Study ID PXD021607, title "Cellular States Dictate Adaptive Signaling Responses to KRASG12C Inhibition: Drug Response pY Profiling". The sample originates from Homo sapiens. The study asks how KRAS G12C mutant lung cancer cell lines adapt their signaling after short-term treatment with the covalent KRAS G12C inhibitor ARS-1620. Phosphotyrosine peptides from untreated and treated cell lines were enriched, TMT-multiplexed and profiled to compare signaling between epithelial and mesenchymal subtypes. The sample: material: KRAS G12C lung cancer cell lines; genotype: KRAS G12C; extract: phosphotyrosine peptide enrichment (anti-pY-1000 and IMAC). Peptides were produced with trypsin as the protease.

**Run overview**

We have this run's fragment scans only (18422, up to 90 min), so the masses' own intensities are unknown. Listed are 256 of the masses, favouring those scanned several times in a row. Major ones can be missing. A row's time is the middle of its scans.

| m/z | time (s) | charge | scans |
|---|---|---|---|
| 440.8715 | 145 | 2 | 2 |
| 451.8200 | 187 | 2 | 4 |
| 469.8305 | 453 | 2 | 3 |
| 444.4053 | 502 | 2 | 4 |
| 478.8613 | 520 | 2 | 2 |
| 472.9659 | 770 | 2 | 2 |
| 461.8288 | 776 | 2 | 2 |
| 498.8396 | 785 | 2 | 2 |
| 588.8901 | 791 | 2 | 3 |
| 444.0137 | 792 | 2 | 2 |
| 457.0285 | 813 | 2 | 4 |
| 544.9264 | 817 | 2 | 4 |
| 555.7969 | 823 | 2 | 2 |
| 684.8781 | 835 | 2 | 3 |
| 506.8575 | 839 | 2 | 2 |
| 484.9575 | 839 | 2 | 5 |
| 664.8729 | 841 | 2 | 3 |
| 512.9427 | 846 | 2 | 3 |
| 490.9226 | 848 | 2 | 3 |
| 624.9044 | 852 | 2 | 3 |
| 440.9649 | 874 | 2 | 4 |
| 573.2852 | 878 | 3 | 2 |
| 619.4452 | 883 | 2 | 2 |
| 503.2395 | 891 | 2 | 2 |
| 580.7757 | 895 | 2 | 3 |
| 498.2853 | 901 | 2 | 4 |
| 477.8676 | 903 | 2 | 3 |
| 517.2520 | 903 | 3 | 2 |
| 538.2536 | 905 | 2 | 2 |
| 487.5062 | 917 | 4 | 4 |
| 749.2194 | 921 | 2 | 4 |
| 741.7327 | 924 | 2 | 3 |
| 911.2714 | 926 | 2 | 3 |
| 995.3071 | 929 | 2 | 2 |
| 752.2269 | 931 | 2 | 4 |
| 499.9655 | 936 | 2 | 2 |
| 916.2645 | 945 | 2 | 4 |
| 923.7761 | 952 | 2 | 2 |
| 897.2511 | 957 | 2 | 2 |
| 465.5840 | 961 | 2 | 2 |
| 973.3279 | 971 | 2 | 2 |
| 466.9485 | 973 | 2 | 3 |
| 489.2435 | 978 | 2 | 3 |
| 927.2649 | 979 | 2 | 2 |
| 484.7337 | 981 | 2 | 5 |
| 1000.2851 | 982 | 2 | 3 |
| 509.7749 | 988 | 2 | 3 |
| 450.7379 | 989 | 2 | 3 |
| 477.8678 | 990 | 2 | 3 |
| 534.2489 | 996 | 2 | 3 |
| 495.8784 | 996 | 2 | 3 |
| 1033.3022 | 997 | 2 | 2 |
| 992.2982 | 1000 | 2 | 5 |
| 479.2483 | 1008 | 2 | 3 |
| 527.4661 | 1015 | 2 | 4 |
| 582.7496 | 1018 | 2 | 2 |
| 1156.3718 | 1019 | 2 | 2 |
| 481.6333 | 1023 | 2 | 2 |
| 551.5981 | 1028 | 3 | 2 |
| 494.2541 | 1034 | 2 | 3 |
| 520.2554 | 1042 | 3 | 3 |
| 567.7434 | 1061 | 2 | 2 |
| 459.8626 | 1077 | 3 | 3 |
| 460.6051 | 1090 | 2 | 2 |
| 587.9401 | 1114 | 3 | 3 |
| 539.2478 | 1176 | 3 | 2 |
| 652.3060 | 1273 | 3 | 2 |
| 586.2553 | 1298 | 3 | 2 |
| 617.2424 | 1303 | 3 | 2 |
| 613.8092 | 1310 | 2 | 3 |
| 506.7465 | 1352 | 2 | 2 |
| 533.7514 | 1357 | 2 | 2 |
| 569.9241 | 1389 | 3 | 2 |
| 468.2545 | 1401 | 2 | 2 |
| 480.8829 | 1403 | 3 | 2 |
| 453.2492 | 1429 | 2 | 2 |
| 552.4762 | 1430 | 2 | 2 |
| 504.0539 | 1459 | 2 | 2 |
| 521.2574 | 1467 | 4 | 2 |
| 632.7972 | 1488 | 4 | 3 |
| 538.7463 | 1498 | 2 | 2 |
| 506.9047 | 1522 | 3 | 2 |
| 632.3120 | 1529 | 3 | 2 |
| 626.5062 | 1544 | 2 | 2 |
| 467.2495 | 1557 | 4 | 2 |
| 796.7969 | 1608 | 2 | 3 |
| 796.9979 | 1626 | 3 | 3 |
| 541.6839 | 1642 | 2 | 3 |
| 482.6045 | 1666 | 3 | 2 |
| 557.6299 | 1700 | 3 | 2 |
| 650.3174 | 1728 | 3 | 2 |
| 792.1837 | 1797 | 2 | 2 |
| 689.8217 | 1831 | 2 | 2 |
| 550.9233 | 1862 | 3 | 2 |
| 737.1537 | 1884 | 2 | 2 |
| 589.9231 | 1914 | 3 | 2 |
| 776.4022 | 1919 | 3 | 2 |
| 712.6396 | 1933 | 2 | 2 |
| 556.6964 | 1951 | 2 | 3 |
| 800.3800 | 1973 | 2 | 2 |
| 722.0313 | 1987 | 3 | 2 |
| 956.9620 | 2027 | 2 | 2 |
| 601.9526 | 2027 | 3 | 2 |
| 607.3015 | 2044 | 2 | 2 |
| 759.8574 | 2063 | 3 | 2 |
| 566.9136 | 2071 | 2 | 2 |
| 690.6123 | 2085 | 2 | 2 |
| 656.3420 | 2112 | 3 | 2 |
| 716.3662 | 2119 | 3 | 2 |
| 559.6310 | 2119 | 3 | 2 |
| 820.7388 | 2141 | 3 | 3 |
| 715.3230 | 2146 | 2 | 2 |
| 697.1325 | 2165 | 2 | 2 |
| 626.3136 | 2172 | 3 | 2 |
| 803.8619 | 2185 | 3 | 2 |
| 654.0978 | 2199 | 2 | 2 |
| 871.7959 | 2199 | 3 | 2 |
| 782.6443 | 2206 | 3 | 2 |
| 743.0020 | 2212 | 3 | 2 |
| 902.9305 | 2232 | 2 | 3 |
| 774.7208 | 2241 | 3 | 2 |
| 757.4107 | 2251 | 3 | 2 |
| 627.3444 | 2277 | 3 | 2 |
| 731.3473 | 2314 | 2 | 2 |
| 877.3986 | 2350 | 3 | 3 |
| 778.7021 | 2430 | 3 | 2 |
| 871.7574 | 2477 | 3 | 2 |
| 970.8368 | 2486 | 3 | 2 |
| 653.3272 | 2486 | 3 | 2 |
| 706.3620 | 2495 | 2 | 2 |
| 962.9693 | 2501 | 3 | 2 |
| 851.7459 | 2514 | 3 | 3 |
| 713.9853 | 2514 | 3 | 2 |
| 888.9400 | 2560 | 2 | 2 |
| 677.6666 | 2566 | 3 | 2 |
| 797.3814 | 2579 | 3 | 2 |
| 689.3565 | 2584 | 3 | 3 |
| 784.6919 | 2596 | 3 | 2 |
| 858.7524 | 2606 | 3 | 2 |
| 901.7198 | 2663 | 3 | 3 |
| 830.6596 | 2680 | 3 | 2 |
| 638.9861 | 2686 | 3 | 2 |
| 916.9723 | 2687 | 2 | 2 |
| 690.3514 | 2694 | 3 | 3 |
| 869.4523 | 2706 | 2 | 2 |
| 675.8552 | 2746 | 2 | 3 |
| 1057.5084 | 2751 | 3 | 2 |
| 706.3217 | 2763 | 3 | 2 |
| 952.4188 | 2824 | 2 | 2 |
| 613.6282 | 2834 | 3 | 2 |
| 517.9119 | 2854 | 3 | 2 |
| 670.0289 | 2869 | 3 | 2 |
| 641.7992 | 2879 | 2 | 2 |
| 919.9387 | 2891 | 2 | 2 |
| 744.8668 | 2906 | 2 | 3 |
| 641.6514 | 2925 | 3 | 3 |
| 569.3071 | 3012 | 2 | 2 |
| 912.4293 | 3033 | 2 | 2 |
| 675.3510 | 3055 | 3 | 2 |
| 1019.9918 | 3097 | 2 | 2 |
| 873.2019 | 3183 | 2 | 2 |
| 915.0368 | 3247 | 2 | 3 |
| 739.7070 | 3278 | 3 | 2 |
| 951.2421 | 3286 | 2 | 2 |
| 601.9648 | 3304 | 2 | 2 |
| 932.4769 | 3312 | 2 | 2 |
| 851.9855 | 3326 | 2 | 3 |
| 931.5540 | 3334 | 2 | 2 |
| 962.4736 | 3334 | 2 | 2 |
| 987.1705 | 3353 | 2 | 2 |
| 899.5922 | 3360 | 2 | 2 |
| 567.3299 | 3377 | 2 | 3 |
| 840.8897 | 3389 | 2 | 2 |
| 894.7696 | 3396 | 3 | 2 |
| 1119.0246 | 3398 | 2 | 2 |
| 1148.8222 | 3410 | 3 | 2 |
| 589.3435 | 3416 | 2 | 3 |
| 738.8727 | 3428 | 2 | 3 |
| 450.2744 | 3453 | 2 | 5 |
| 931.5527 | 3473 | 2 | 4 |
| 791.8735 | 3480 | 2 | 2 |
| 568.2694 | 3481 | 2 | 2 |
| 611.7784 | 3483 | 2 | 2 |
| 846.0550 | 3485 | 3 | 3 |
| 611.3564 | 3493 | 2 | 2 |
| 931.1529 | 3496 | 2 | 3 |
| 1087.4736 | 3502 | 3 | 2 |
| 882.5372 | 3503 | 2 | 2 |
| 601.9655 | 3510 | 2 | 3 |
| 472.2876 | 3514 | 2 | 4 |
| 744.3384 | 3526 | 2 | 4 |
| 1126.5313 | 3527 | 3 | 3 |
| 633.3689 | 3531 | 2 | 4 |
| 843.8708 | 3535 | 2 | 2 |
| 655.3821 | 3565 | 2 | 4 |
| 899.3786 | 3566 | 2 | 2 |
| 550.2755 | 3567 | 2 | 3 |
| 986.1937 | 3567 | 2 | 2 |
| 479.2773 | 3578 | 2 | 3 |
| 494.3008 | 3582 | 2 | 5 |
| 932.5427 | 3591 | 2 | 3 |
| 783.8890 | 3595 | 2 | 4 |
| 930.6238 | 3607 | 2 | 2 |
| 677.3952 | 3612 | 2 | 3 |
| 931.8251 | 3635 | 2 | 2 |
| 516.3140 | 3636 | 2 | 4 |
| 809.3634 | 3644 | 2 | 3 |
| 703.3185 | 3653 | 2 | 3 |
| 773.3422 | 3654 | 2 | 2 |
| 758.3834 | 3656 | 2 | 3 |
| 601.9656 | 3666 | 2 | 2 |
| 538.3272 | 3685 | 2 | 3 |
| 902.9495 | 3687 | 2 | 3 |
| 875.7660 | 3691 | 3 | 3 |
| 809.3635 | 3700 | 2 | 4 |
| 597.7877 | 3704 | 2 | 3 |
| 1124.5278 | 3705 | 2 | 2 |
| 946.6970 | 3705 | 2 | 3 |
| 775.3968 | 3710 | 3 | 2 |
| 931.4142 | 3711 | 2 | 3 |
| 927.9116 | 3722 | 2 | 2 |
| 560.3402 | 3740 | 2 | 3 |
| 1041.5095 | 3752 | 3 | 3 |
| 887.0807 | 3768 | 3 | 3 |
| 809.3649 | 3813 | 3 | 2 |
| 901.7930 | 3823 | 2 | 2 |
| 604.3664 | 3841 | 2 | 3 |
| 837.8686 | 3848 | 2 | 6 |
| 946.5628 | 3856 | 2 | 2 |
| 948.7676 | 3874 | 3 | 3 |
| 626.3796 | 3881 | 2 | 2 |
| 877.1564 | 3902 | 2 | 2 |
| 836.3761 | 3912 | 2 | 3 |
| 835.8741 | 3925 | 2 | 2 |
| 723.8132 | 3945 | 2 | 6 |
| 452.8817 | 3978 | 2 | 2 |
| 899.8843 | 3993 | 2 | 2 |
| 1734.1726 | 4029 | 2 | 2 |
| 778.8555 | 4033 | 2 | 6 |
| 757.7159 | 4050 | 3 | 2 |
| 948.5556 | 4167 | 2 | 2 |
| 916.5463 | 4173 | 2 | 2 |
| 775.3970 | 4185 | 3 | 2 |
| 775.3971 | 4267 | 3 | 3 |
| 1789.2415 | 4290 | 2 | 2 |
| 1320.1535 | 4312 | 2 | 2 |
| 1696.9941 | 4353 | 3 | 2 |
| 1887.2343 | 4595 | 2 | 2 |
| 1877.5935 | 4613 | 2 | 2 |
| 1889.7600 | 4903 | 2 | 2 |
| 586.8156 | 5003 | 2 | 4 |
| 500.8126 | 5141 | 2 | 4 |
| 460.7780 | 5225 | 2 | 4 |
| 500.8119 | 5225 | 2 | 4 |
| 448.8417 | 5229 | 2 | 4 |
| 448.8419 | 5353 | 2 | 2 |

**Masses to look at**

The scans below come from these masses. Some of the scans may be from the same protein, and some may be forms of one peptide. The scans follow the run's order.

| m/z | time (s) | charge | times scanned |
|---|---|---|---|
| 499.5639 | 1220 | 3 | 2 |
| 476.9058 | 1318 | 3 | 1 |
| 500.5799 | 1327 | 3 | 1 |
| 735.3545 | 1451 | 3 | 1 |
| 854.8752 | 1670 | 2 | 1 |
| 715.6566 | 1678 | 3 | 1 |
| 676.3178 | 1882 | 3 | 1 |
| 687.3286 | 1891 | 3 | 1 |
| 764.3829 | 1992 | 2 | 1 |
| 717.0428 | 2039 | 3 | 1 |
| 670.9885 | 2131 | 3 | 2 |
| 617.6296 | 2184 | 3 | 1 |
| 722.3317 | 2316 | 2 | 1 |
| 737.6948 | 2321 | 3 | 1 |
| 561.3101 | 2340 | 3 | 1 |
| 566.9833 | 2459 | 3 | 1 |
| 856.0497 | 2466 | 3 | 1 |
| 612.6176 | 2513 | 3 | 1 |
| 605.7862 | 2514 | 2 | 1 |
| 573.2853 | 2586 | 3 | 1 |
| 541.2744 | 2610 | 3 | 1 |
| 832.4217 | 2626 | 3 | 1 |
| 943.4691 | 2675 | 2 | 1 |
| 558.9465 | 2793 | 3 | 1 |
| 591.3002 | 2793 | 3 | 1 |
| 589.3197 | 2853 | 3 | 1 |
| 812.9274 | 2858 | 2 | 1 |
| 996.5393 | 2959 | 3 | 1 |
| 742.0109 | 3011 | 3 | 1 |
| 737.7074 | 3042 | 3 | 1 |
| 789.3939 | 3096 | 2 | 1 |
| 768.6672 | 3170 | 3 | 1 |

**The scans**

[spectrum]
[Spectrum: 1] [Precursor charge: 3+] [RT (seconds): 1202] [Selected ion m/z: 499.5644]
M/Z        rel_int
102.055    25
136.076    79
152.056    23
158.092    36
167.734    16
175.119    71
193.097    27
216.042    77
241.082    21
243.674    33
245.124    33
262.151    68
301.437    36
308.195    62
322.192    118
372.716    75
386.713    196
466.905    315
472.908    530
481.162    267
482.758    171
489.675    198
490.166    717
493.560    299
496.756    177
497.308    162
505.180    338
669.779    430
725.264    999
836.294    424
Sequences that fit:
1) (tmt)-RQEEGYY(ph)SR (prob. 0.98)
From: Afadin (AFDN, P55196)
What each peak is: [(102.055, "Imm-E"), (136.076, "Imm-Y"), (158.092, "y1-NH3"), (175.119, "y1"), (216.042, "Imm-Y(ph)"), (245.124, "y2-NH3"), (262.151, "y2"), (322.192, "b3²⁺"), (386.713, "b4²⁺"), (466.905, "precursor-H3PO4³⁺"), (493.560, "precursor-H2O³⁺"), (496.756, "b6²⁺"), (505.180, "y3"), (725.264, "y5"), (836.294, "y6-H2O")]

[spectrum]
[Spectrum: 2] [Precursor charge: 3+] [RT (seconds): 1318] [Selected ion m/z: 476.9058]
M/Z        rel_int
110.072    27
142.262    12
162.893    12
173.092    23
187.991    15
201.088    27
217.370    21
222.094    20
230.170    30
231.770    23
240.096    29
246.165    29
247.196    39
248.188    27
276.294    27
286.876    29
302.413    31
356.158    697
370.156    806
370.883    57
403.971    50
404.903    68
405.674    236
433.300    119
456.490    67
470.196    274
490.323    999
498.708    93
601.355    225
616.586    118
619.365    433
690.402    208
Sequences that fit:
1) (tmt)-EY(ph)HAEGGK(tmt) (prob. 0.90)
From: Epidermal growth factor receptor (EGFR, P00533)
What each peak is: [(110.072, "Imm-H"), (173.092, "internal AE-CO"), (201.088, "internal AE"), (230.170, "tag ion"), (370.156, "b3²⁺"), (405.674, "b4²⁺"), (433.300, "y2"), (470.196, "b5²⁺"), (490.323, "y3"), (498.708, "b6²⁺"), (601.355, "y4-H2O"), (619.365, "y4"), (690.402, "y5")]

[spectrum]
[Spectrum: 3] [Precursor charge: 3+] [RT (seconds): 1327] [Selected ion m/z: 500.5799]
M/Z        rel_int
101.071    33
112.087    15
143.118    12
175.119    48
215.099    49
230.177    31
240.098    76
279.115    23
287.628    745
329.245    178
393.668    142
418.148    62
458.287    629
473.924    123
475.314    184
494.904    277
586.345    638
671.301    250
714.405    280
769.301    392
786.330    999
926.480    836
Sequences that fit:
1) (tmt)-VEQQPDY(ph)RR (prob. 0.99)
From: Afadin (AFDN, P55196)
What each peak is: [(101.071, "Imm-Q"), (112.087, "Imm-R-NH3"), (175.119, "y1"), (279.115, "y3-NH3²⁺"), (287.628, "y3²⁺"), (329.245, "b1"), (393.668, "y5²⁺"), (458.287, "b2"), (494.904, "precursor-NH3³⁺"), (586.345, "b3"), (714.405, "b4"), (769.301, "y5-NH3"), (786.330, "y5"), (926.480, "b6")]

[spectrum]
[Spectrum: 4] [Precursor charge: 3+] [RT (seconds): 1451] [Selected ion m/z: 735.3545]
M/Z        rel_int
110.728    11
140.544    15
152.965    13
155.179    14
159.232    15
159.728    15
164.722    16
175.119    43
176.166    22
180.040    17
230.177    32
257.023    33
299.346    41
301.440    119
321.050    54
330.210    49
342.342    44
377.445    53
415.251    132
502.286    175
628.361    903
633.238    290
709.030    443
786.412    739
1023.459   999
Sequences that fit:
1) (tmt)-GQSPPSK(tmt)DGSGDY(ph)QSR (prob. 0.80)
2) (tmt)-GQSPPSK(tmt)DGSGDYQS(ph)R (prob. 0.10)
From: Misshapen-like kinase 1 (MINK1, Q8N4C8)
What each peak is (top candidate): [(175.119, "y1"), (415.251, "b2"), (502.286, "b3"), (628.361, "b8²⁺"), (633.238, "y4"), (786.412, "b12²⁺")]

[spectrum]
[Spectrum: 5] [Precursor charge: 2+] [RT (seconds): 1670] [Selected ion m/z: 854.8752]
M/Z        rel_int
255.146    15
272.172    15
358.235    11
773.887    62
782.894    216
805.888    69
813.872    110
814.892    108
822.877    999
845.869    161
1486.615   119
Sequences that fit:
1) (tmt)-GASQAGM(ox)TGY(ph)GMPR (prob. 0.40)
2) (tmt)-GAS(ph)QAGM(ox)TGYGMPR (prob. 0.05)
3) (tmt)-GASQAGM(ox)T(ph)GYGMPR (prob. 0.05)
4) something unlisted (prob. 0.50)
From: Transgelin-2 (TAGLN2, P37802) (or a close relative), if the peptide is right
What each peak is (top candidate): [(255.146, "y2-NH3"), (272.172, "y2"), (358.235, "b2"), (805.888, "precursor-H3PO4²⁺"), (822.877, "precursor-CH4SO²⁺"), (845.869, "precursor-H2O²⁺")]

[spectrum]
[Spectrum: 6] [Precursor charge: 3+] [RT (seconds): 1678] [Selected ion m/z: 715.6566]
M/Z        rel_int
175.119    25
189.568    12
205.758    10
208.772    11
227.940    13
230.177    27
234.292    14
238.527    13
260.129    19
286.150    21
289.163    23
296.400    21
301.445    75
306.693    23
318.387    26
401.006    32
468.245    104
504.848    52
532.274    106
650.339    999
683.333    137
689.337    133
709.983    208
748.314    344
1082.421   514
Sequences that fit:
1) (tmt)-ASFDERQPY(ph)AHMNGGR (prob. 0.90)
From: Insulin-like growth factor 1 receptor (IGF1R, P08069)
What each peak is: [(175.119, "y1"), (286.150, "internal ER"), (289.163, "y3"), (468.245, "b6²⁺"), (532.274, "b7²⁺"), (650.339, "b4"), (709.983, "precursor-NH3³⁺"), (748.314, "y12²⁺"), (1082.421, "y9")]

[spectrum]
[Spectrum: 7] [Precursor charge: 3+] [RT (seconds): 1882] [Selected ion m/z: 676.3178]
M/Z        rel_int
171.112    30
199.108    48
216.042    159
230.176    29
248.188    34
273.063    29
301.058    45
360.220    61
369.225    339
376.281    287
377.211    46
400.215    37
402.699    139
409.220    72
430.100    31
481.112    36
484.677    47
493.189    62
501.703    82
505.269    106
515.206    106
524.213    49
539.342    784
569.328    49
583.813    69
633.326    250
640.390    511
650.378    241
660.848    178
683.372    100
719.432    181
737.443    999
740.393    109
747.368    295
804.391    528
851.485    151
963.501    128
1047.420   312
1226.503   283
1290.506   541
Sequences that fit:
1) (tmt)-M(ox)QQNGY(ph)ENPTYK(tmt) (prob. 0.99)
From: Amyloid-beta precursor protein (APP, P05067)
What each peak is: [(171.112, "internal PT-CO"), (199.108, "internal PT"), (216.042, "Imm-Y(ph)"), (273.063, "internal GY(ph)-CO"), (301.058, "internal GY(ph)"), (360.220, "y4-H2O²⁺"), (369.225, "y4²⁺"), (376.281, "y1"), (377.211, "b1"), (430.100, "internal GY(ph)E"), (505.269, "b2"), (539.342, "y2"), (569.328, "b3-CH4SO"), (633.326, "b3"), (640.390, "y3"), (683.372, "b4-CH4SO"), (719.432, "y4-H2O"), (737.443, "y4"), (740.393, "b5-CH4SO"), (747.368, "b4"), (804.391, "b5"), (851.485, "y5"), (963.501, "y6-NH3"), (1047.420, "b6"), (1226.503, "b8-CH4SO"), (1290.506, "b8")]

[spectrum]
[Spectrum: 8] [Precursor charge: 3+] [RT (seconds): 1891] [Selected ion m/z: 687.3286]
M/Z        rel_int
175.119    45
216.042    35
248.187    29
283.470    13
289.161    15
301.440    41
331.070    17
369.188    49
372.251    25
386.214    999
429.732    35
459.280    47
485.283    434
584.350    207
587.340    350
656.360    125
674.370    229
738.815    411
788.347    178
Sequences that fit:
1) (tmt)-AASQSTTDY(ph)NQVVPNR (prob. 0.65)
2) (tmt)-AASQSTT(ph)DYNQVVPNR (prob. 0.25)
3) (tmt)-AASQST(ph)TDYNQVVPNR (prob. 0.05)
From: Rho GTPase-activating protein 21 (ARHGAP21, Q5T5U3)
What each peak is (top candidate): [(175.119, "y1"), (216.042, "Imm-Y(ph)"), (289.161, "y2"), (369.188, "y3-NH3"), (372.251, "b2"), (386.214, "y3"), (459.280, "b3"), (485.283, "y4"), (584.350, "y5"), (587.340, "b4"), (656.360, "b5-H2O"), (674.370, "b5")]

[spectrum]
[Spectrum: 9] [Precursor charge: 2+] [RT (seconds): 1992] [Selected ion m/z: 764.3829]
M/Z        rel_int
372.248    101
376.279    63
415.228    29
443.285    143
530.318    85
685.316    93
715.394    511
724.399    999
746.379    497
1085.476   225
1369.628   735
Sequences that fit:
1) (tmt)-AAASTDY(ph)YK(tmt) (prob. 0.65)
2) (tmt)-AAASTDYY(ph)K(tmt) (prob. 0.30)
From: Pyruvate dehydrogenase E1 component subunit alpha, somatic form, mitochondrial (PDHA1, P08559)
What each peak is (top candidate): [(372.248, "b2"), (376.279, "y1"), (443.285, "b3"), (530.318, "b4"), (715.394, "precursor-H3PO4²⁺"), (1085.476, "y6")]

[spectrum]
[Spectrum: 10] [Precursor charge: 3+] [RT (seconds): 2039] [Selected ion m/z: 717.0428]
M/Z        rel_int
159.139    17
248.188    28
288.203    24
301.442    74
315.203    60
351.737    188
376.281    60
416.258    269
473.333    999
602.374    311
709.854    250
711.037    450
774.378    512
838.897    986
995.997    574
Sequences that fit:
1) (tmt)-K(tmt)DEGSY(ph)SLEEPK(tmt) (prob. 0.98)
From: Syndecan-1 (SDC1, P18827)
What each peak is: [(351.737, "b2²⁺"), (376.281, "y1"), (416.258, "b3²⁺"), (473.333, "y2"), (602.374, "y3"), (709.854, "b8²⁺"), (711.037, "precursor-H2O³⁺"), (774.378, "b9²⁺"), (838.897, "b10²⁺")]

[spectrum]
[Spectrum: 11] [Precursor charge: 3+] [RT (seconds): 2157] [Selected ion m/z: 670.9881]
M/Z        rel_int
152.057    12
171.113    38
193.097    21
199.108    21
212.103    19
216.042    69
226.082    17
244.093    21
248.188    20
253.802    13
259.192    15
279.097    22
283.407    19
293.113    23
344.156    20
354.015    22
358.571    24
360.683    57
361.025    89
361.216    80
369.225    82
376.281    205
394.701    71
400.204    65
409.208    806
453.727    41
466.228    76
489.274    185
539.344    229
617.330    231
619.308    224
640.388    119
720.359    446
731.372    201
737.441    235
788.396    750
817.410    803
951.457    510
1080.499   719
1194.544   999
Against scan 7, the neutral mass is about 15.99 Da lighter. Shared peaks include scan 7's y1. Shifted by that mass: scan 7's b1 to 361.216, b2 to 489.274, b3 to 617.330, b4 to 731.372, b5 to 788.396.
Sequences that fit:
1) (tmt)-MQQNGYENPTY(ph)K(tmt) (prob. 0.99)
From: Amyloid-beta precursor protein (APP, P05067)
What each peak is: [(171.113, "internal PT-CO"), (199.108, "internal PT"), (212.103, "internal NP"), (216.042, "Imm-Y(ph)"), (226.082, "internal EN-H2O"), (244.093, "internal EN"), (293.113, "internal YE"), (360.683, "y3²⁺"), (361.216, "b1"), (376.281, "y1"), (400.204, "y4-H2O²⁺"), (409.208, "y4²⁺"), (466.228, "y5²⁺"), (489.274, "b2"), (617.330, "b3"), (619.308, "y2"), (720.359, "y3"), (731.372, "b4"), (788.396, "b5"), (817.410, "y4"), (951.457, "b6"), (1080.499, "b7"), (1194.544, "b8")]

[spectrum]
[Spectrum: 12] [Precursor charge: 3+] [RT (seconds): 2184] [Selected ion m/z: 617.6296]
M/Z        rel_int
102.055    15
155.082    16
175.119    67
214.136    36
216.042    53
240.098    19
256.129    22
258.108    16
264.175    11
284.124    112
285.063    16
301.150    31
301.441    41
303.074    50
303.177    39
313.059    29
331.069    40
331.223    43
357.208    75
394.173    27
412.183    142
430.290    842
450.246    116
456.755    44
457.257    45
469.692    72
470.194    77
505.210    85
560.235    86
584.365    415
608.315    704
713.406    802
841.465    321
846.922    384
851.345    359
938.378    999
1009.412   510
Sequences that fit:
1) (tmt)-TVPGEQASY(ph)GTFQR with an M+1 precursor (prob. 0.99)
From: Ubiquitin carboxyl-terminal hydrolase 43 (USP43, Q70EL4)
What each peak is: [(102.055, "Imm-E"), (155.082, "internal PG"), (175.119, "y1"), (216.042, "Imm-Y(ph)"), (240.098, "internal EQ-H2O"), (258.108, "internal EQ"), (284.124, "internal PGE"), (303.074, "internal SY(ph)-CO"), (303.177, "y2"), (313.059, "internal SY(ph)-H2O"), (331.069, "internal SY(ph)"), (412.183, "internal PGEQ"), (430.290, "b2"), (450.246, "y3"), (469.692, "y7²⁺"), (470.194, "y7²⁺ isotope"), (505.210, "y8²⁺"), (560.235, "y9-H2O²⁺"), (584.365, "b4"), (608.315, "y5"), (713.406, "b5"), (841.465, "b6"), (851.345, "y6"), (938.378, "y7"), (1009.412, "y8")]

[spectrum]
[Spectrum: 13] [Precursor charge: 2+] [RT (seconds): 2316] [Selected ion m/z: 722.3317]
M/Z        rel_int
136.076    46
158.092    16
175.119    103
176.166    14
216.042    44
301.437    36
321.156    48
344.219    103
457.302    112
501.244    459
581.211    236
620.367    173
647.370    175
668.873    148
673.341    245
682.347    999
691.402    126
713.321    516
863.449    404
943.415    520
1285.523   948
Sequences that fit:
1) (tmt)-NLYAGDY(ph)YR (prob. 0.65)
2) (tmt)-NLYAGDYY(ph)R (prob. 0.35)
From: Epithelial discoidin domain-containing receptor 1 (DDR1, Q08345)
What each peak is (top candidate): [(136.076, "Imm-Y"), (158.092, "y1-NH3"), (175.119, "y1"), (216.042, "Imm-Y(ph)"), (321.156, "y2-NH3"), (344.219, "b1"), (457.302, "b2"), (581.211, "y3"), (620.367, "b3"), (673.341, "precursor-H3PO4²⁺"), (691.402, "b4"), (713.321, "precursor-H2O²⁺"), (863.449, "b6")]

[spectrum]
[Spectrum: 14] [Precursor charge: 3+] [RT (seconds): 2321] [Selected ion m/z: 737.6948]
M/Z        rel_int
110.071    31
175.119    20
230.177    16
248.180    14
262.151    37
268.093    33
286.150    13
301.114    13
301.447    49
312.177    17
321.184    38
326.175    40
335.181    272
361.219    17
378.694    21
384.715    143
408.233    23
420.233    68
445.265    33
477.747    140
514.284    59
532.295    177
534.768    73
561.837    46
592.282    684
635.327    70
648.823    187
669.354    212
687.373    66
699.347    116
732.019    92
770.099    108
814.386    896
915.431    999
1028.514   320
Sequences that fit:
1) (tmt)-GSASHVADNDITPY(ph)LVSR (prob. 0.99)
From: Serine/threonine-protein kinase PRP4 homolog (PRP4K, Q13523)
What each peak is: [(110.071, "Imm-H"), (175.119, "y1"), (262.151, "y2"), (301.114, "internal ADN"), (326.175, "b5-H2O²⁺"), (335.181, "b5²⁺"), (361.219, "y3"), (384.715, "b6²⁺"), (420.233, "b7²⁺"), (445.265, "b3"), (477.747, "b8²⁺"), (514.284, "b4-H2O"), (532.295, "b4"), (534.768, "b9²⁺"), (592.282, "b10²⁺"), (648.823, "b11²⁺"), (669.354, "b5"), (699.347, "b12²⁺"), (732.019, "precursor-NH3³⁺"), (814.386, "y6"), (915.431, "y7"), (1028.514, "y8")]

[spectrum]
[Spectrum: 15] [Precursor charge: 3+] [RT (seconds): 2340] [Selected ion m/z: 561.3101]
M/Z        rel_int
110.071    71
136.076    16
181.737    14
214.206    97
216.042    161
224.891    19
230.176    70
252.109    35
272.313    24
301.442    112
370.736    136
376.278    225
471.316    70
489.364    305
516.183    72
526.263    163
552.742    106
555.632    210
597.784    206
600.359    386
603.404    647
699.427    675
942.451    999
Sequences that fit:
1) (tmt)-IGAEVY(ph)HNLK(tmt) (prob. 0.99)
From: Alpha-enolase (ENO1, P06733)
What each peak is: [(110.071, "Imm-H"), (136.076, "Imm-Y"), (216.042, "Imm-Y(ph)"), (252.109, "internal HN"), (370.736, "y4²⁺"), (376.278, "y1"), (471.316, "b3"), (489.364, "y2"), (555.632, "precursor-NH3³⁺"), (600.359, "b4"), (603.404, "y3"), (699.427, "b5"), (942.451, "b6")]

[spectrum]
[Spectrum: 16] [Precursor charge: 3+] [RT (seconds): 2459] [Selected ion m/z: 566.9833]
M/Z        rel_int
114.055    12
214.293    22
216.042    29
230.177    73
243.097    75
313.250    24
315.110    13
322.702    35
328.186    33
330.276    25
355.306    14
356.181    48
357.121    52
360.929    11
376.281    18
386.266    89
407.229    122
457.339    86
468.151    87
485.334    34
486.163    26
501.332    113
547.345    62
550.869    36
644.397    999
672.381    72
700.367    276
Sequences that fit:
1) (ac)-AELY(ph)VK(tmt)PGNK(tmt) (prob. 0.99)
From: Steroid receptor RNA activator 1 (SRA1, Q9HD15)
What each peak is: [(114.055, "b1"), (216.042, "Imm-Y(ph)"), (243.097, "b2"), (322.702, "y4²⁺"), (328.186, "a3"), (356.181, "b3"), (357.121, "internal LY(ph)"), (376.281, "y1"), (457.339, "internal VK(tmt)"), (486.163, "internal ELY(ph)"), (501.332, "y5²⁺"), (547.345, "y3"), (550.869, "y6²⁺"), (644.397, "y4"), (672.381, "y7²⁺"), (700.367, "internal Y(ph)VK(tmt)")]

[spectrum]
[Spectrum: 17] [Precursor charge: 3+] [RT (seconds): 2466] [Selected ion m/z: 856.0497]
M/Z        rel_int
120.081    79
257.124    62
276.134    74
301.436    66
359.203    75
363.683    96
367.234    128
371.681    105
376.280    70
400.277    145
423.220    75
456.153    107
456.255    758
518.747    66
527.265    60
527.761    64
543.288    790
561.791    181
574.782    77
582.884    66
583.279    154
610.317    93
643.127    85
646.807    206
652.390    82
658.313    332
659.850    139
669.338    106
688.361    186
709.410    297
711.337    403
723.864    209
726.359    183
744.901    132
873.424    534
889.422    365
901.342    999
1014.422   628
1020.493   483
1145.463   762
Sequences that fit:
1) (tmt)-HGMNGFFQQQM(ox)IY(ph)DSPPSR with an M+1 precursor (prob. 0.80)
2) (tmt)-HGM(ox)NGFFQQQMIY(ph)DSPPSR with an M+1 precursor (prob. 0.15)
From: GRB2-associated-binding protein 1 (GAB1, Q13480)
What each peak is (top candidate): [(120.081, "Imm-F"), (257.124, "internal QQ"), (276.134, "internal FQ"), (359.203, "y3"), (363.683, "b5²⁺"), (367.234, "b1"), (456.255, "y4"), (543.288, "y5"), (574.782, "b8²⁺"), (658.313, "y6"), (669.338, "b4"), (726.359, "b5"), (873.424, "b6"), (901.342, "y7"), (1014.422, "y8"), (1020.493, "b7")]

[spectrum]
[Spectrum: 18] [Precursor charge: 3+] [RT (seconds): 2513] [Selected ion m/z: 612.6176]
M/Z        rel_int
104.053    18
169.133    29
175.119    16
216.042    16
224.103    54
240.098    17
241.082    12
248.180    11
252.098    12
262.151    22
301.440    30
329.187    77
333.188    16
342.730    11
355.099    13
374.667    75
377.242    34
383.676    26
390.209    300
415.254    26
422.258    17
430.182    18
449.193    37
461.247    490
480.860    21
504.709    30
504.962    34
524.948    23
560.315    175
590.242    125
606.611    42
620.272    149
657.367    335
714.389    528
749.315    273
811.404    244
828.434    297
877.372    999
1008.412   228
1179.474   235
Sequences that fit:
1) (tmt)-FY(ph)EQMNGPVAGASR (prob. 0.99)
From: Elongation factor 1-delta (EEF1D, P29692)
What each peak is: [(104.053, "Imm-M"), (175.119, "y1"), (216.042, "Imm-Y(ph)"), (262.151, "y2"), (329.187, "y7²⁺"), (333.188, "y3"), (377.242, "b1"), (390.209, "y4"), (461.247, "y5"), (560.315, "y6"), (606.611, "precursor-H2O³⁺"), (620.272, "b2"), (657.367, "y7"), (714.389, "y8"), (749.315, "b3"), (811.404, "y9-NH3"), (828.434, "y9"), (877.372, "b4"), (1008.412, "b5"), (1179.474, "b7")]

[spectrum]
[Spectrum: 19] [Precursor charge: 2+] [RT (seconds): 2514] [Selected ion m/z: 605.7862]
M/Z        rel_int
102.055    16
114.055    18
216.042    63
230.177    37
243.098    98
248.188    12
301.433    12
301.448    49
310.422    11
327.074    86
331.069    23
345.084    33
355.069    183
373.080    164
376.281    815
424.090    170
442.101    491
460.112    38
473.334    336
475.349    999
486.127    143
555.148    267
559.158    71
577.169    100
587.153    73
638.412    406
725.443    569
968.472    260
Sequences that fit:
1) (ac)-AEY(ph)SYVK(tmt) (prob. 0.99)
From: Protein FRG1 (FRG1, Q14331)
What each peak is: [(102.055, "Imm-E"), (114.055, "b1"), (216.042, "Imm-Y(ph)"), (243.098, "b2"), (331.069, "internal Y(ph)S"), (345.084, "internal EY(ph)-CO"), (355.069, "internal EY(ph)-H2O"), (373.080, "internal EY(ph)"), (376.281, "y1"), (442.101, "internal EY(ph)S-H2O"), (460.112, "internal EY(ph)S"), (475.349, "y2"), (486.127, "b3"), (555.148, "b4-H2O"), (638.412, "y3"), (725.443, "y4"), (968.472, "y5")]

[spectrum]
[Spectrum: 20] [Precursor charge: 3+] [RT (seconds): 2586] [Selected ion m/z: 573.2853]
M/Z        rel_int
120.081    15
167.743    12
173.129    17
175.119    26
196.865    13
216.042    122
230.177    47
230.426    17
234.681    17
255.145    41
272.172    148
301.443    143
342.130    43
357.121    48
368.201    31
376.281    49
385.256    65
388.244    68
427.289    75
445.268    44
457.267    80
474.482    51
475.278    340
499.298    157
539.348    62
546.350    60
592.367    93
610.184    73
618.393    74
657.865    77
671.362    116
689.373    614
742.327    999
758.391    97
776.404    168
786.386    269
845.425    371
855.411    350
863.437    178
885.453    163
Sequences that fit:
1) (tmt)-SASVDSSLY(ph)NLPR (prob. 0.99)
From: GRB2-associated-binding protein 1 (GAB1, Q13480)
What each peak is: [(175.119, "y1"), (216.042, "Imm-Y(ph)"), (255.145, "y2-NH3"), (272.172, "y2"), (357.121, "internal LY(ph)"), (385.256, "y3"), (388.244, "b2"), (457.267, "b3-H2O"), (475.278, "b3"), (499.298, "y4"), (671.362, "b5-H2O"), (689.373, "b5"), (742.327, "y5"), (758.391, "b6-H2O"), (776.404, "b6"), (845.425, "b7-H2O"), (855.411, "y6"), (863.437, "b7")]

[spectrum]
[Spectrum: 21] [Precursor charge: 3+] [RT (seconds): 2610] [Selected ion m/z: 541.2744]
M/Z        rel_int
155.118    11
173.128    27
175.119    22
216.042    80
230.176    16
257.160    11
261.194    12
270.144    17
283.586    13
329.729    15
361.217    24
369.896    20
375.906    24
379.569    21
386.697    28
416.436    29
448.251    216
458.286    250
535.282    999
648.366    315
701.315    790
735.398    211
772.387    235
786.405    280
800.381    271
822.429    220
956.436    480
Sequences that fit:
1) (tmt)-VEY(ph)VSSLSSSVR (prob. 0.99)
From: Rho GTPase-activating protein 32 (ARHGAP32, A7KAX9)
What each peak is: [(175.119, "y1"), (216.042, "Imm-Y(ph)"), (257.160, "y2-NH3"), (361.217, "y3"), (448.251, "y4"), (535.282, "y5"), (648.366, "y6"), (701.315, "b3"), (735.398, "y7"), (772.387, "a4"), (800.381, "b4"), (822.429, "y8"), (956.436, "b6-H2O")]

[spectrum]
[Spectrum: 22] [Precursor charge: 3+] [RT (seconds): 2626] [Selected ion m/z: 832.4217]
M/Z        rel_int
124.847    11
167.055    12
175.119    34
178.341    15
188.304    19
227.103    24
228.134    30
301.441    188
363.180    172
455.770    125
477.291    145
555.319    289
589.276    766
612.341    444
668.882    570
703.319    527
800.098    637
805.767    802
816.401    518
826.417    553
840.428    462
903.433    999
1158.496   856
Sequences that fit:
1) (tmt)-ERPALNAQGGIY(ph)VINPEMGR with an M+1 precursor (prob. 0.90)
From: Microfibril-associated glycoprotein 3 (MFAP3, P55082)
What each peak is: [(175.119, "y1"), (227.103, "internal PE"), (228.134, "internal LN"), (363.180, "y3"), (455.770, "b6²⁺"), (555.319, "b8²⁺"), (589.276, "y5"), (612.341, "b10²⁺"), (668.882, "b11²⁺"), (703.319, "y6"), (816.401, "y7"), (826.417, "precursor-NH3³⁺"), (1158.496, "y9")]

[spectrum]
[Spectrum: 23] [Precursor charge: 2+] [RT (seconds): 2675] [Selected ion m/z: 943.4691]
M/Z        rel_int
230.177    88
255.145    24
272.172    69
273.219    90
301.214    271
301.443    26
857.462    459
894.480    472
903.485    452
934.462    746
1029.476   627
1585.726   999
Sequences that fit:
1) (tmt)-APSASVDSSLY(ph)NLPR (prob. 0.60)
2) something unlisted (prob. 0.40)
From: GRB2-associated-binding protein 1 (GAB1, Q13480), if the peptide is right
What each peak is: [(255.145, "y2-NH3"), (272.172, "y2"), (857.462, "b7"), (894.480, "precursor-H3PO4²⁺"), (934.462, "precursor-H2O²⁺"), (1029.476, "y8"), (1585.726, "y14")]

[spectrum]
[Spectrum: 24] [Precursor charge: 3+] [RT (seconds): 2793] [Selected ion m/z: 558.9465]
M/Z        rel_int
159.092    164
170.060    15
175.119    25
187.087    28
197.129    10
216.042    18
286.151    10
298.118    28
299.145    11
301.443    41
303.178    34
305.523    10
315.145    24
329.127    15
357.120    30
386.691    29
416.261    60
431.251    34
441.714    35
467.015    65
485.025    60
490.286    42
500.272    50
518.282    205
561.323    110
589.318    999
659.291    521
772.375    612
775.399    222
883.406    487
Sequences that fit:
1) (tmt)-SNSAWQIY(ph)LQR (prob. 0.99)
From: Misshapen-like kinase 1 (MINK1, Q8N4C8)
What each peak is: [(159.092, "Imm-W"), (175.119, "y1"), (216.042, "Imm-Y(ph)"), (286.151, "y2-NH3"), (303.178, "y2"), (315.145, "internal WQ"), (329.127, "internal IY(ph)-CO"), (357.120, "internal IY(ph)"), (386.691, "y5²⁺"), (416.261, "y3"), (431.251, "b2"), (490.286, "a3"), (500.272, "b3-H2O"), (518.282, "b3"), (561.323, "a4"), (589.318, "b4"), (659.291, "y4"), (772.375, "y5"), (775.399, "b5"), (883.406, "y6-NH3")]

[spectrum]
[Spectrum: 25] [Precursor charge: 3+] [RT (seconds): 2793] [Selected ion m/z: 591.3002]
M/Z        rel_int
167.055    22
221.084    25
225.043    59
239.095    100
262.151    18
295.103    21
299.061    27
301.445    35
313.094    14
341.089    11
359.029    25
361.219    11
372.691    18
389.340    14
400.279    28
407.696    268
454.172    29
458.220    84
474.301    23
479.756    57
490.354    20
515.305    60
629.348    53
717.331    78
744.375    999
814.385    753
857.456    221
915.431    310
Compared with scan 14, the neutral mass is about 439.18 Da lighter. The peaks in common include scan 14's y2, y3, y6 and y7.
Sequences that fit:
1) (tmt)-VADNDITPY(ph)LVSR (prob. 0.99)
From: Serine/threonine-protein kinase PRP4 homolog (PRP4K, Q13523)
What each peak is: [(262.151, "y2"), (313.094, "internal PY(ph)-CO"), (341.089, "internal PY(ph)"), (361.219, "y3"), (400.279, "b2"), (407.696, "y6²⁺"), (454.172, "internal PY(ph)L"), (458.220, "y7²⁺"), (474.301, "y4"), (515.305, "b3"), (629.348, "b4"), (717.331, "y5"), (744.375, "b5"), (814.385, "y6"), (857.456, "b6"), (915.431, "y7")]

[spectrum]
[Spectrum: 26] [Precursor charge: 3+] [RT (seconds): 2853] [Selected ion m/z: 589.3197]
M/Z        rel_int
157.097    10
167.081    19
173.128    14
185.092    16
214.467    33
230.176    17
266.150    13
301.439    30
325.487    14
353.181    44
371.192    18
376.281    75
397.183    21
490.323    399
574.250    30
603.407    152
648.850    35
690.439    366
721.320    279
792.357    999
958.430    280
Sequences that fit:
1) (tmt)-Y(ph)TFAPSVSLNK(tmt) with an M+1 precursor (prob. 0.98)
From: PDZ and LIM domain protein 7 (PDLIM7, Q9NR12)
What each peak is: [(157.097, "internal PS-CO"), (167.081, "internal PS-H2O"), (185.092, "internal PS"), (376.281, "y1"), (490.323, "y2"), (574.250, "b2"), (603.407, "y3"), (690.439, "y4"), (721.320, "b3"), (792.357, "b4"), (958.430, "b6-H2O")]

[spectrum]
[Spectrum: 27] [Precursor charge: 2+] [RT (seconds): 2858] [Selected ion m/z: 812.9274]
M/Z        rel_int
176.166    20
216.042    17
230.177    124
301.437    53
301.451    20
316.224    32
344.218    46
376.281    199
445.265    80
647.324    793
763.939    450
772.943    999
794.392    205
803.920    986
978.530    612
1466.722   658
Sequences that fit:
1) (tmt)-NTSDFVY(ph)LK(tmt) (prob. 0.99)
From: Disks large homolog 1 (DLG1, Q12959)
What each peak is: [(216.042, "Imm-Y(ph)"), (316.224, "a1"), (344.218, "b1"), (376.281, "y1"), (445.265, "b2"), (647.324, "b4"), (763.939, "precursor-H3PO4²⁺"), (794.392, "b5"), (803.920, "precursor-H2O²⁺"), (978.530, "y5")]

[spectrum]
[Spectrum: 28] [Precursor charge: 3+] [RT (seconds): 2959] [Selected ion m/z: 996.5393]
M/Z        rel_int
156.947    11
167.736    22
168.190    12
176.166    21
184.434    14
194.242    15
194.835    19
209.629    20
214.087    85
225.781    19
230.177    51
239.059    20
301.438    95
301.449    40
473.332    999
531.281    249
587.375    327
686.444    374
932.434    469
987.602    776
Sequences that fit:
1) (tmt)-WDTGENPIY(ph)K(tmt)SAVTTVVNPK(tmt) with an M+1 precursor (prob. 0.60)
2) (tmt)-WDTGENPIYK(tmt)S(ph)AVTTVVNPK(tmt) with an M+1 precursor (prob. 0.20)
3) something unlisted (prob. 0.20)
From: Integrin beta-1 (ITGB1, P05556)
What each peak is (top candidate): [(473.332, "y2"), (531.281, "b2"), (587.375, "y3"), (686.444, "y4"), (932.434, "b6"), (987.602, "y7")]

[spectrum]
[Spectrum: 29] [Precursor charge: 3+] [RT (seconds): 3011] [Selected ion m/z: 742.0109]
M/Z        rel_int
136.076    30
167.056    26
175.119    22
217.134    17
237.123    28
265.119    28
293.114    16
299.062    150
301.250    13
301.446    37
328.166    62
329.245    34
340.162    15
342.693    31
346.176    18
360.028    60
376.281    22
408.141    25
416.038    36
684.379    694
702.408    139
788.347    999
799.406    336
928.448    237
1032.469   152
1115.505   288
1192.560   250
Sequences that fit:
1) (tmt)-TY(ph)VDPFTYEDPNQAVR (prob. 0.90)
From: Ephrin type-A receptor 4 (EPHA4, P54764)
What each peak is: [(136.076, "Imm-Y"), (175.119, "y1"), (237.123, "internal TY-CO"), (265.119, "internal TY"), (293.114, "internal YE"), (328.166, "internal PFT-H2O"), (340.162, "internal PNQ"), (342.693, "y6²⁺"), (346.176, "internal PFT"), (408.141, "internal YED"), (684.379, "y6"), (788.347, "b4"), (799.406, "y7"), (928.448, "y8"), (1032.469, "b6"), (1115.505, "b7-H2O"), (1192.560, "y10")]

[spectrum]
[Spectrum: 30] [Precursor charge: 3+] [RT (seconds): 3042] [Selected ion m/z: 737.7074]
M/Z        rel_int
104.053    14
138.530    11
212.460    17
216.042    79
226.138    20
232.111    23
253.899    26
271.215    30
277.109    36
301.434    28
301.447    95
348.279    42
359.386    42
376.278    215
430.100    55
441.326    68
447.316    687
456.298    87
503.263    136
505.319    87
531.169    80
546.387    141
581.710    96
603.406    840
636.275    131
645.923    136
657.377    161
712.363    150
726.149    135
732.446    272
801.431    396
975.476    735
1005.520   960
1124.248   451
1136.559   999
Sequences that fit:
1) (tmt)-ELGQGSFGMVY(ph)EGVAK(tmt) with an M+1 precursor (prob. 0.99)
From: Insulin-like growth factor 1 receptor (IGF1R, P08069)
What each peak is: [(104.053, "Imm-M"), (216.042, "Imm-Y(ph)"), (376.278, "y1"), (430.100, "internal Y(ph)EG"), (447.316, "y2"), (531.169, "internal GMVY(ph)"), (546.387, "y3"), (603.406, "y4"), (657.377, "b4"), (732.446, "y5"), (801.431, "b6"), (975.476, "y6"), (1005.520, "b8"), (1136.559, "b9")]

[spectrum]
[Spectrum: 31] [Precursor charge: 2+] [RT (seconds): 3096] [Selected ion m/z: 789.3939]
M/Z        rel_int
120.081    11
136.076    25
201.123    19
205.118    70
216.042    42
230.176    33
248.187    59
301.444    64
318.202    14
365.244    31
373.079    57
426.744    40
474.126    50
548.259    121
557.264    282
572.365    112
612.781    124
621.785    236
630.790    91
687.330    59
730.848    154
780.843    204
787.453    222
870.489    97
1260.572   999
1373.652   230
Sequences that fit:
1) (tmt)-VSGVGGTTY(ph)EISV (prob. 0.90)
From: Palmitoyltransferase ZDHHC5 (ZDHHC5, Q9C0B5) (or a close relative)
What each peak is: [(136.076, "Imm-Y"), (201.123, "internal IS"), (205.118, "y2"), (216.042, "Imm-Y(ph)"), (318.202, "y3"), (373.079, "internal Y(ph)E"), (474.126, "internal TY(ph)E"), (572.365, "b4"), (787.453, "b7"), (870.489, "b8-H2O"), (1260.572, "b10"), (1373.652, "b11")]

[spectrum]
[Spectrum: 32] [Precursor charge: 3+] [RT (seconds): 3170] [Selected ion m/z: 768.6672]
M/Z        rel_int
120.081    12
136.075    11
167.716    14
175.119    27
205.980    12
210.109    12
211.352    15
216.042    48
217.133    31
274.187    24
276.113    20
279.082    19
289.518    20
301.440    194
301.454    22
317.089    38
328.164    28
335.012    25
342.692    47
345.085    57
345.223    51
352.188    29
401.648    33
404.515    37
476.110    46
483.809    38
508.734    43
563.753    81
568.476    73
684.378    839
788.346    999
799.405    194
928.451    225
Compared with scan 29, this peptide measures about 79.97 Da heavier. Recurring here: scan 29's b4, y1, y6, y6²⁺, y7 and y8.
Sequences that fit:
1) (tmt)-TY(ph)VDPFTY(ph)EDPNQAVR (prob. 0.70)
2) (tmt)-TY(ph)VDPFT(ph)YEDPNQAVR (prob. 0.20)
From: Ephrin type-A receptor 4 (EPHA4, P54764)
What each peak is (top candidate): [(120.081, "Imm-F"), (136.075, "Imm-Y"), (175.119, "y1"), (216.042, "Imm-Y(ph)"), (274.187, "y2"), (317.089, "internal TY(ph)-CO"), (342.692, "y6²⁺"), (345.085, "internal TY(ph)"), (345.223, "y3"), (684.378, "y6"), (788.346, "b4"), (799.405, "y7"), (928.451, "y8")]

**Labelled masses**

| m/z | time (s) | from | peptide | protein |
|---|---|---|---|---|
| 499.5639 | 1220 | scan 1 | (tmt)-RQEEGYY(ph)SR | AFDN |
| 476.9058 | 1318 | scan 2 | (tmt)-EY(ph)HAEGGK(tmt) | EGFR |
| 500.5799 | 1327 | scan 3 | (tmt)-VEQQPDY(ph)RR | AFDN |
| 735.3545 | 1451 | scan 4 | (tmt)-GQSPPSK(tmt)DGSGDY(ph)QSR (site uncertain) | MINK1 |
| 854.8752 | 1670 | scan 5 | (tmt)-GASQAGM(ox)TGY(ph)GMPR (only a guess) | TAGLN2 (or a close relative), if the peptide is right |
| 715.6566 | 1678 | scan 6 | (tmt)-ASFDERQPY(ph)AHMNGGR | IGF1R |
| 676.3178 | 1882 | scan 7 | (tmt)-M(ox)QQNGY(ph)ENPTYK(tmt) | APP |
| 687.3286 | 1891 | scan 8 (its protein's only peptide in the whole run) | (tmt)-AASQSTTDY(ph)NQVVPNR (site uncertain) | ARHGAP21 (rests on one peptide) |
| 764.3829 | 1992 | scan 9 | (tmt)-AAASTDY(ph)YK(tmt) (site uncertain) | PDHA1 |
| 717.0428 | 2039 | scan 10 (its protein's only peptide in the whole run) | (tmt)-K(tmt)DEGSY(ph)SLEEPK(tmt) | SDC1 (rests on one peptide) |
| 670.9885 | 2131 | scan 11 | (tmt)-MQQNGYENPTY(ph)K(tmt) | APP |
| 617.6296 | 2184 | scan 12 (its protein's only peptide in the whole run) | (tmt)-TVPGEQASY(ph)GTFQR with an M+1 precursor | USP43 (rests on one peptide) |
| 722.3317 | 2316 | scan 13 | (tmt)-NLYAGDY(ph)YR (site uncertain) | DDR1 |
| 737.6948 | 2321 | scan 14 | (tmt)-GSASHVADNDITPY(ph)LVSR | PRP4K |
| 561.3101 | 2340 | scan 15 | (tmt)-IGAEVY(ph)HNLK(tmt) | ENO1 |
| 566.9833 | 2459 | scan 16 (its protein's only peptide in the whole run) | (ac)-AELY(ph)VK(tmt)PGNK(tmt) | SRA1 (rests on one peptide) |
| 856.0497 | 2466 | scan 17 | (tmt)-HGMNGFFQQQM(ox)IY(ph)DSPPSR with an M+1 precursor (site uncertain) | GAB1 |
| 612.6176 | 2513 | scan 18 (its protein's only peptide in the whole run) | (tmt)-FY(ph)EQMNGPVAGASR | EEF1D (rests on one peptide) |
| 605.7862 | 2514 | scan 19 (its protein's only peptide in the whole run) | (ac)-AEY(ph)SYVK(tmt) | FRG1 (rests on one peptide) |
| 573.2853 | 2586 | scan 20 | (tmt)-SASVDSSLY(ph)NLPR | GAB1 |
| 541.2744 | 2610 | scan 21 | (tmt)-VEY(ph)VSSLSSSVR | ARHGAP32 |
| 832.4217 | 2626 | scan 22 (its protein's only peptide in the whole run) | (tmt)-ERPALNAQGGIY(ph)VINPEMGR with an M+1 precursor | MFAP3 (rests on one peptide) |
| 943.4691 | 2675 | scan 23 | (tmt)-APSASVDSSLY(ph)NLPR (uncertain) | GAB1, if the peptide is right |
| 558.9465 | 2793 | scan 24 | (tmt)-SNSAWQIY(ph)LQR | MINK1 |
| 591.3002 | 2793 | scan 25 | (tmt)-VADNDITPY(ph)LVSR | PRP4K |
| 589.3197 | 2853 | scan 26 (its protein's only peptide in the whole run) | (tmt)-Y(ph)TFAPSVSLNK(tmt) with an M+1 precursor | PDLIM7 (rests on one peptide) |
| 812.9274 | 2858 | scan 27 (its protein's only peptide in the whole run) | (tmt)-NTSDFVY(ph)LK(tmt) | DLG1 (rests on one peptide) |
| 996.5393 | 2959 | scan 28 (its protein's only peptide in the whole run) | (tmt)-WDTGENPIY(ph)K(tmt)SAVTTVVNPK(tmt) with an M+1 precursor (site uncertain) | ITGB1 (rests on one peptide) |
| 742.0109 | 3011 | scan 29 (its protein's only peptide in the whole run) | (tmt)-TY(ph)VDPFTYEDPNQAVR | EPHA4 (rests on one peptide) |
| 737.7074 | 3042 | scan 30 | (tmt)-ELGQGSFGMVY(ph)EGVAK(tmt) with an M+1 precursor | IGF1R |
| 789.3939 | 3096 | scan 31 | (tmt)-VSGVGGTTY(ph)EISV | ZDHHC5 (or a close relative) |
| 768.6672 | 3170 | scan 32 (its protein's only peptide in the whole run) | (tmt)-TY(ph)VDPFTY(ph)EDPNQAVR (site uncertain) | EPHA4 (rests on one peptide) |

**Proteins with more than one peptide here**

- Scans 1 and 3: 2 peptides of Afadin (AFDN, P55196). These scans cover residues 578-586 and 1651-1659 of its 1824 residues.
- Scans 4 and 24: 2 peptides of Misshapen-like kinase 1 (MINK1, Q8N4C8). These scans cover residues 699-709 and 925-940 of its 1332 residues.
- Scans 6 and 30: 2 peptides of Insulin-like growth factor 1 receptor (IGF1R, P08069). These scans cover residues 1004-1019 and 1338-1353 of its 1367 residues.
- Scans 14 and 25: 2 peptides of Serine/threonine-protein kinase PRP4 homolog (PRP4K, Q13523). These scans cover residues 836-853 of its 1007 residues.
- Scans 17 and 20: 2 peptides of GRB2-associated-binding protein 1 (GAB1, Q13480). These scans cover residues 230-248 and 251-263 of its 694 residues. Scan 23 may belong here too.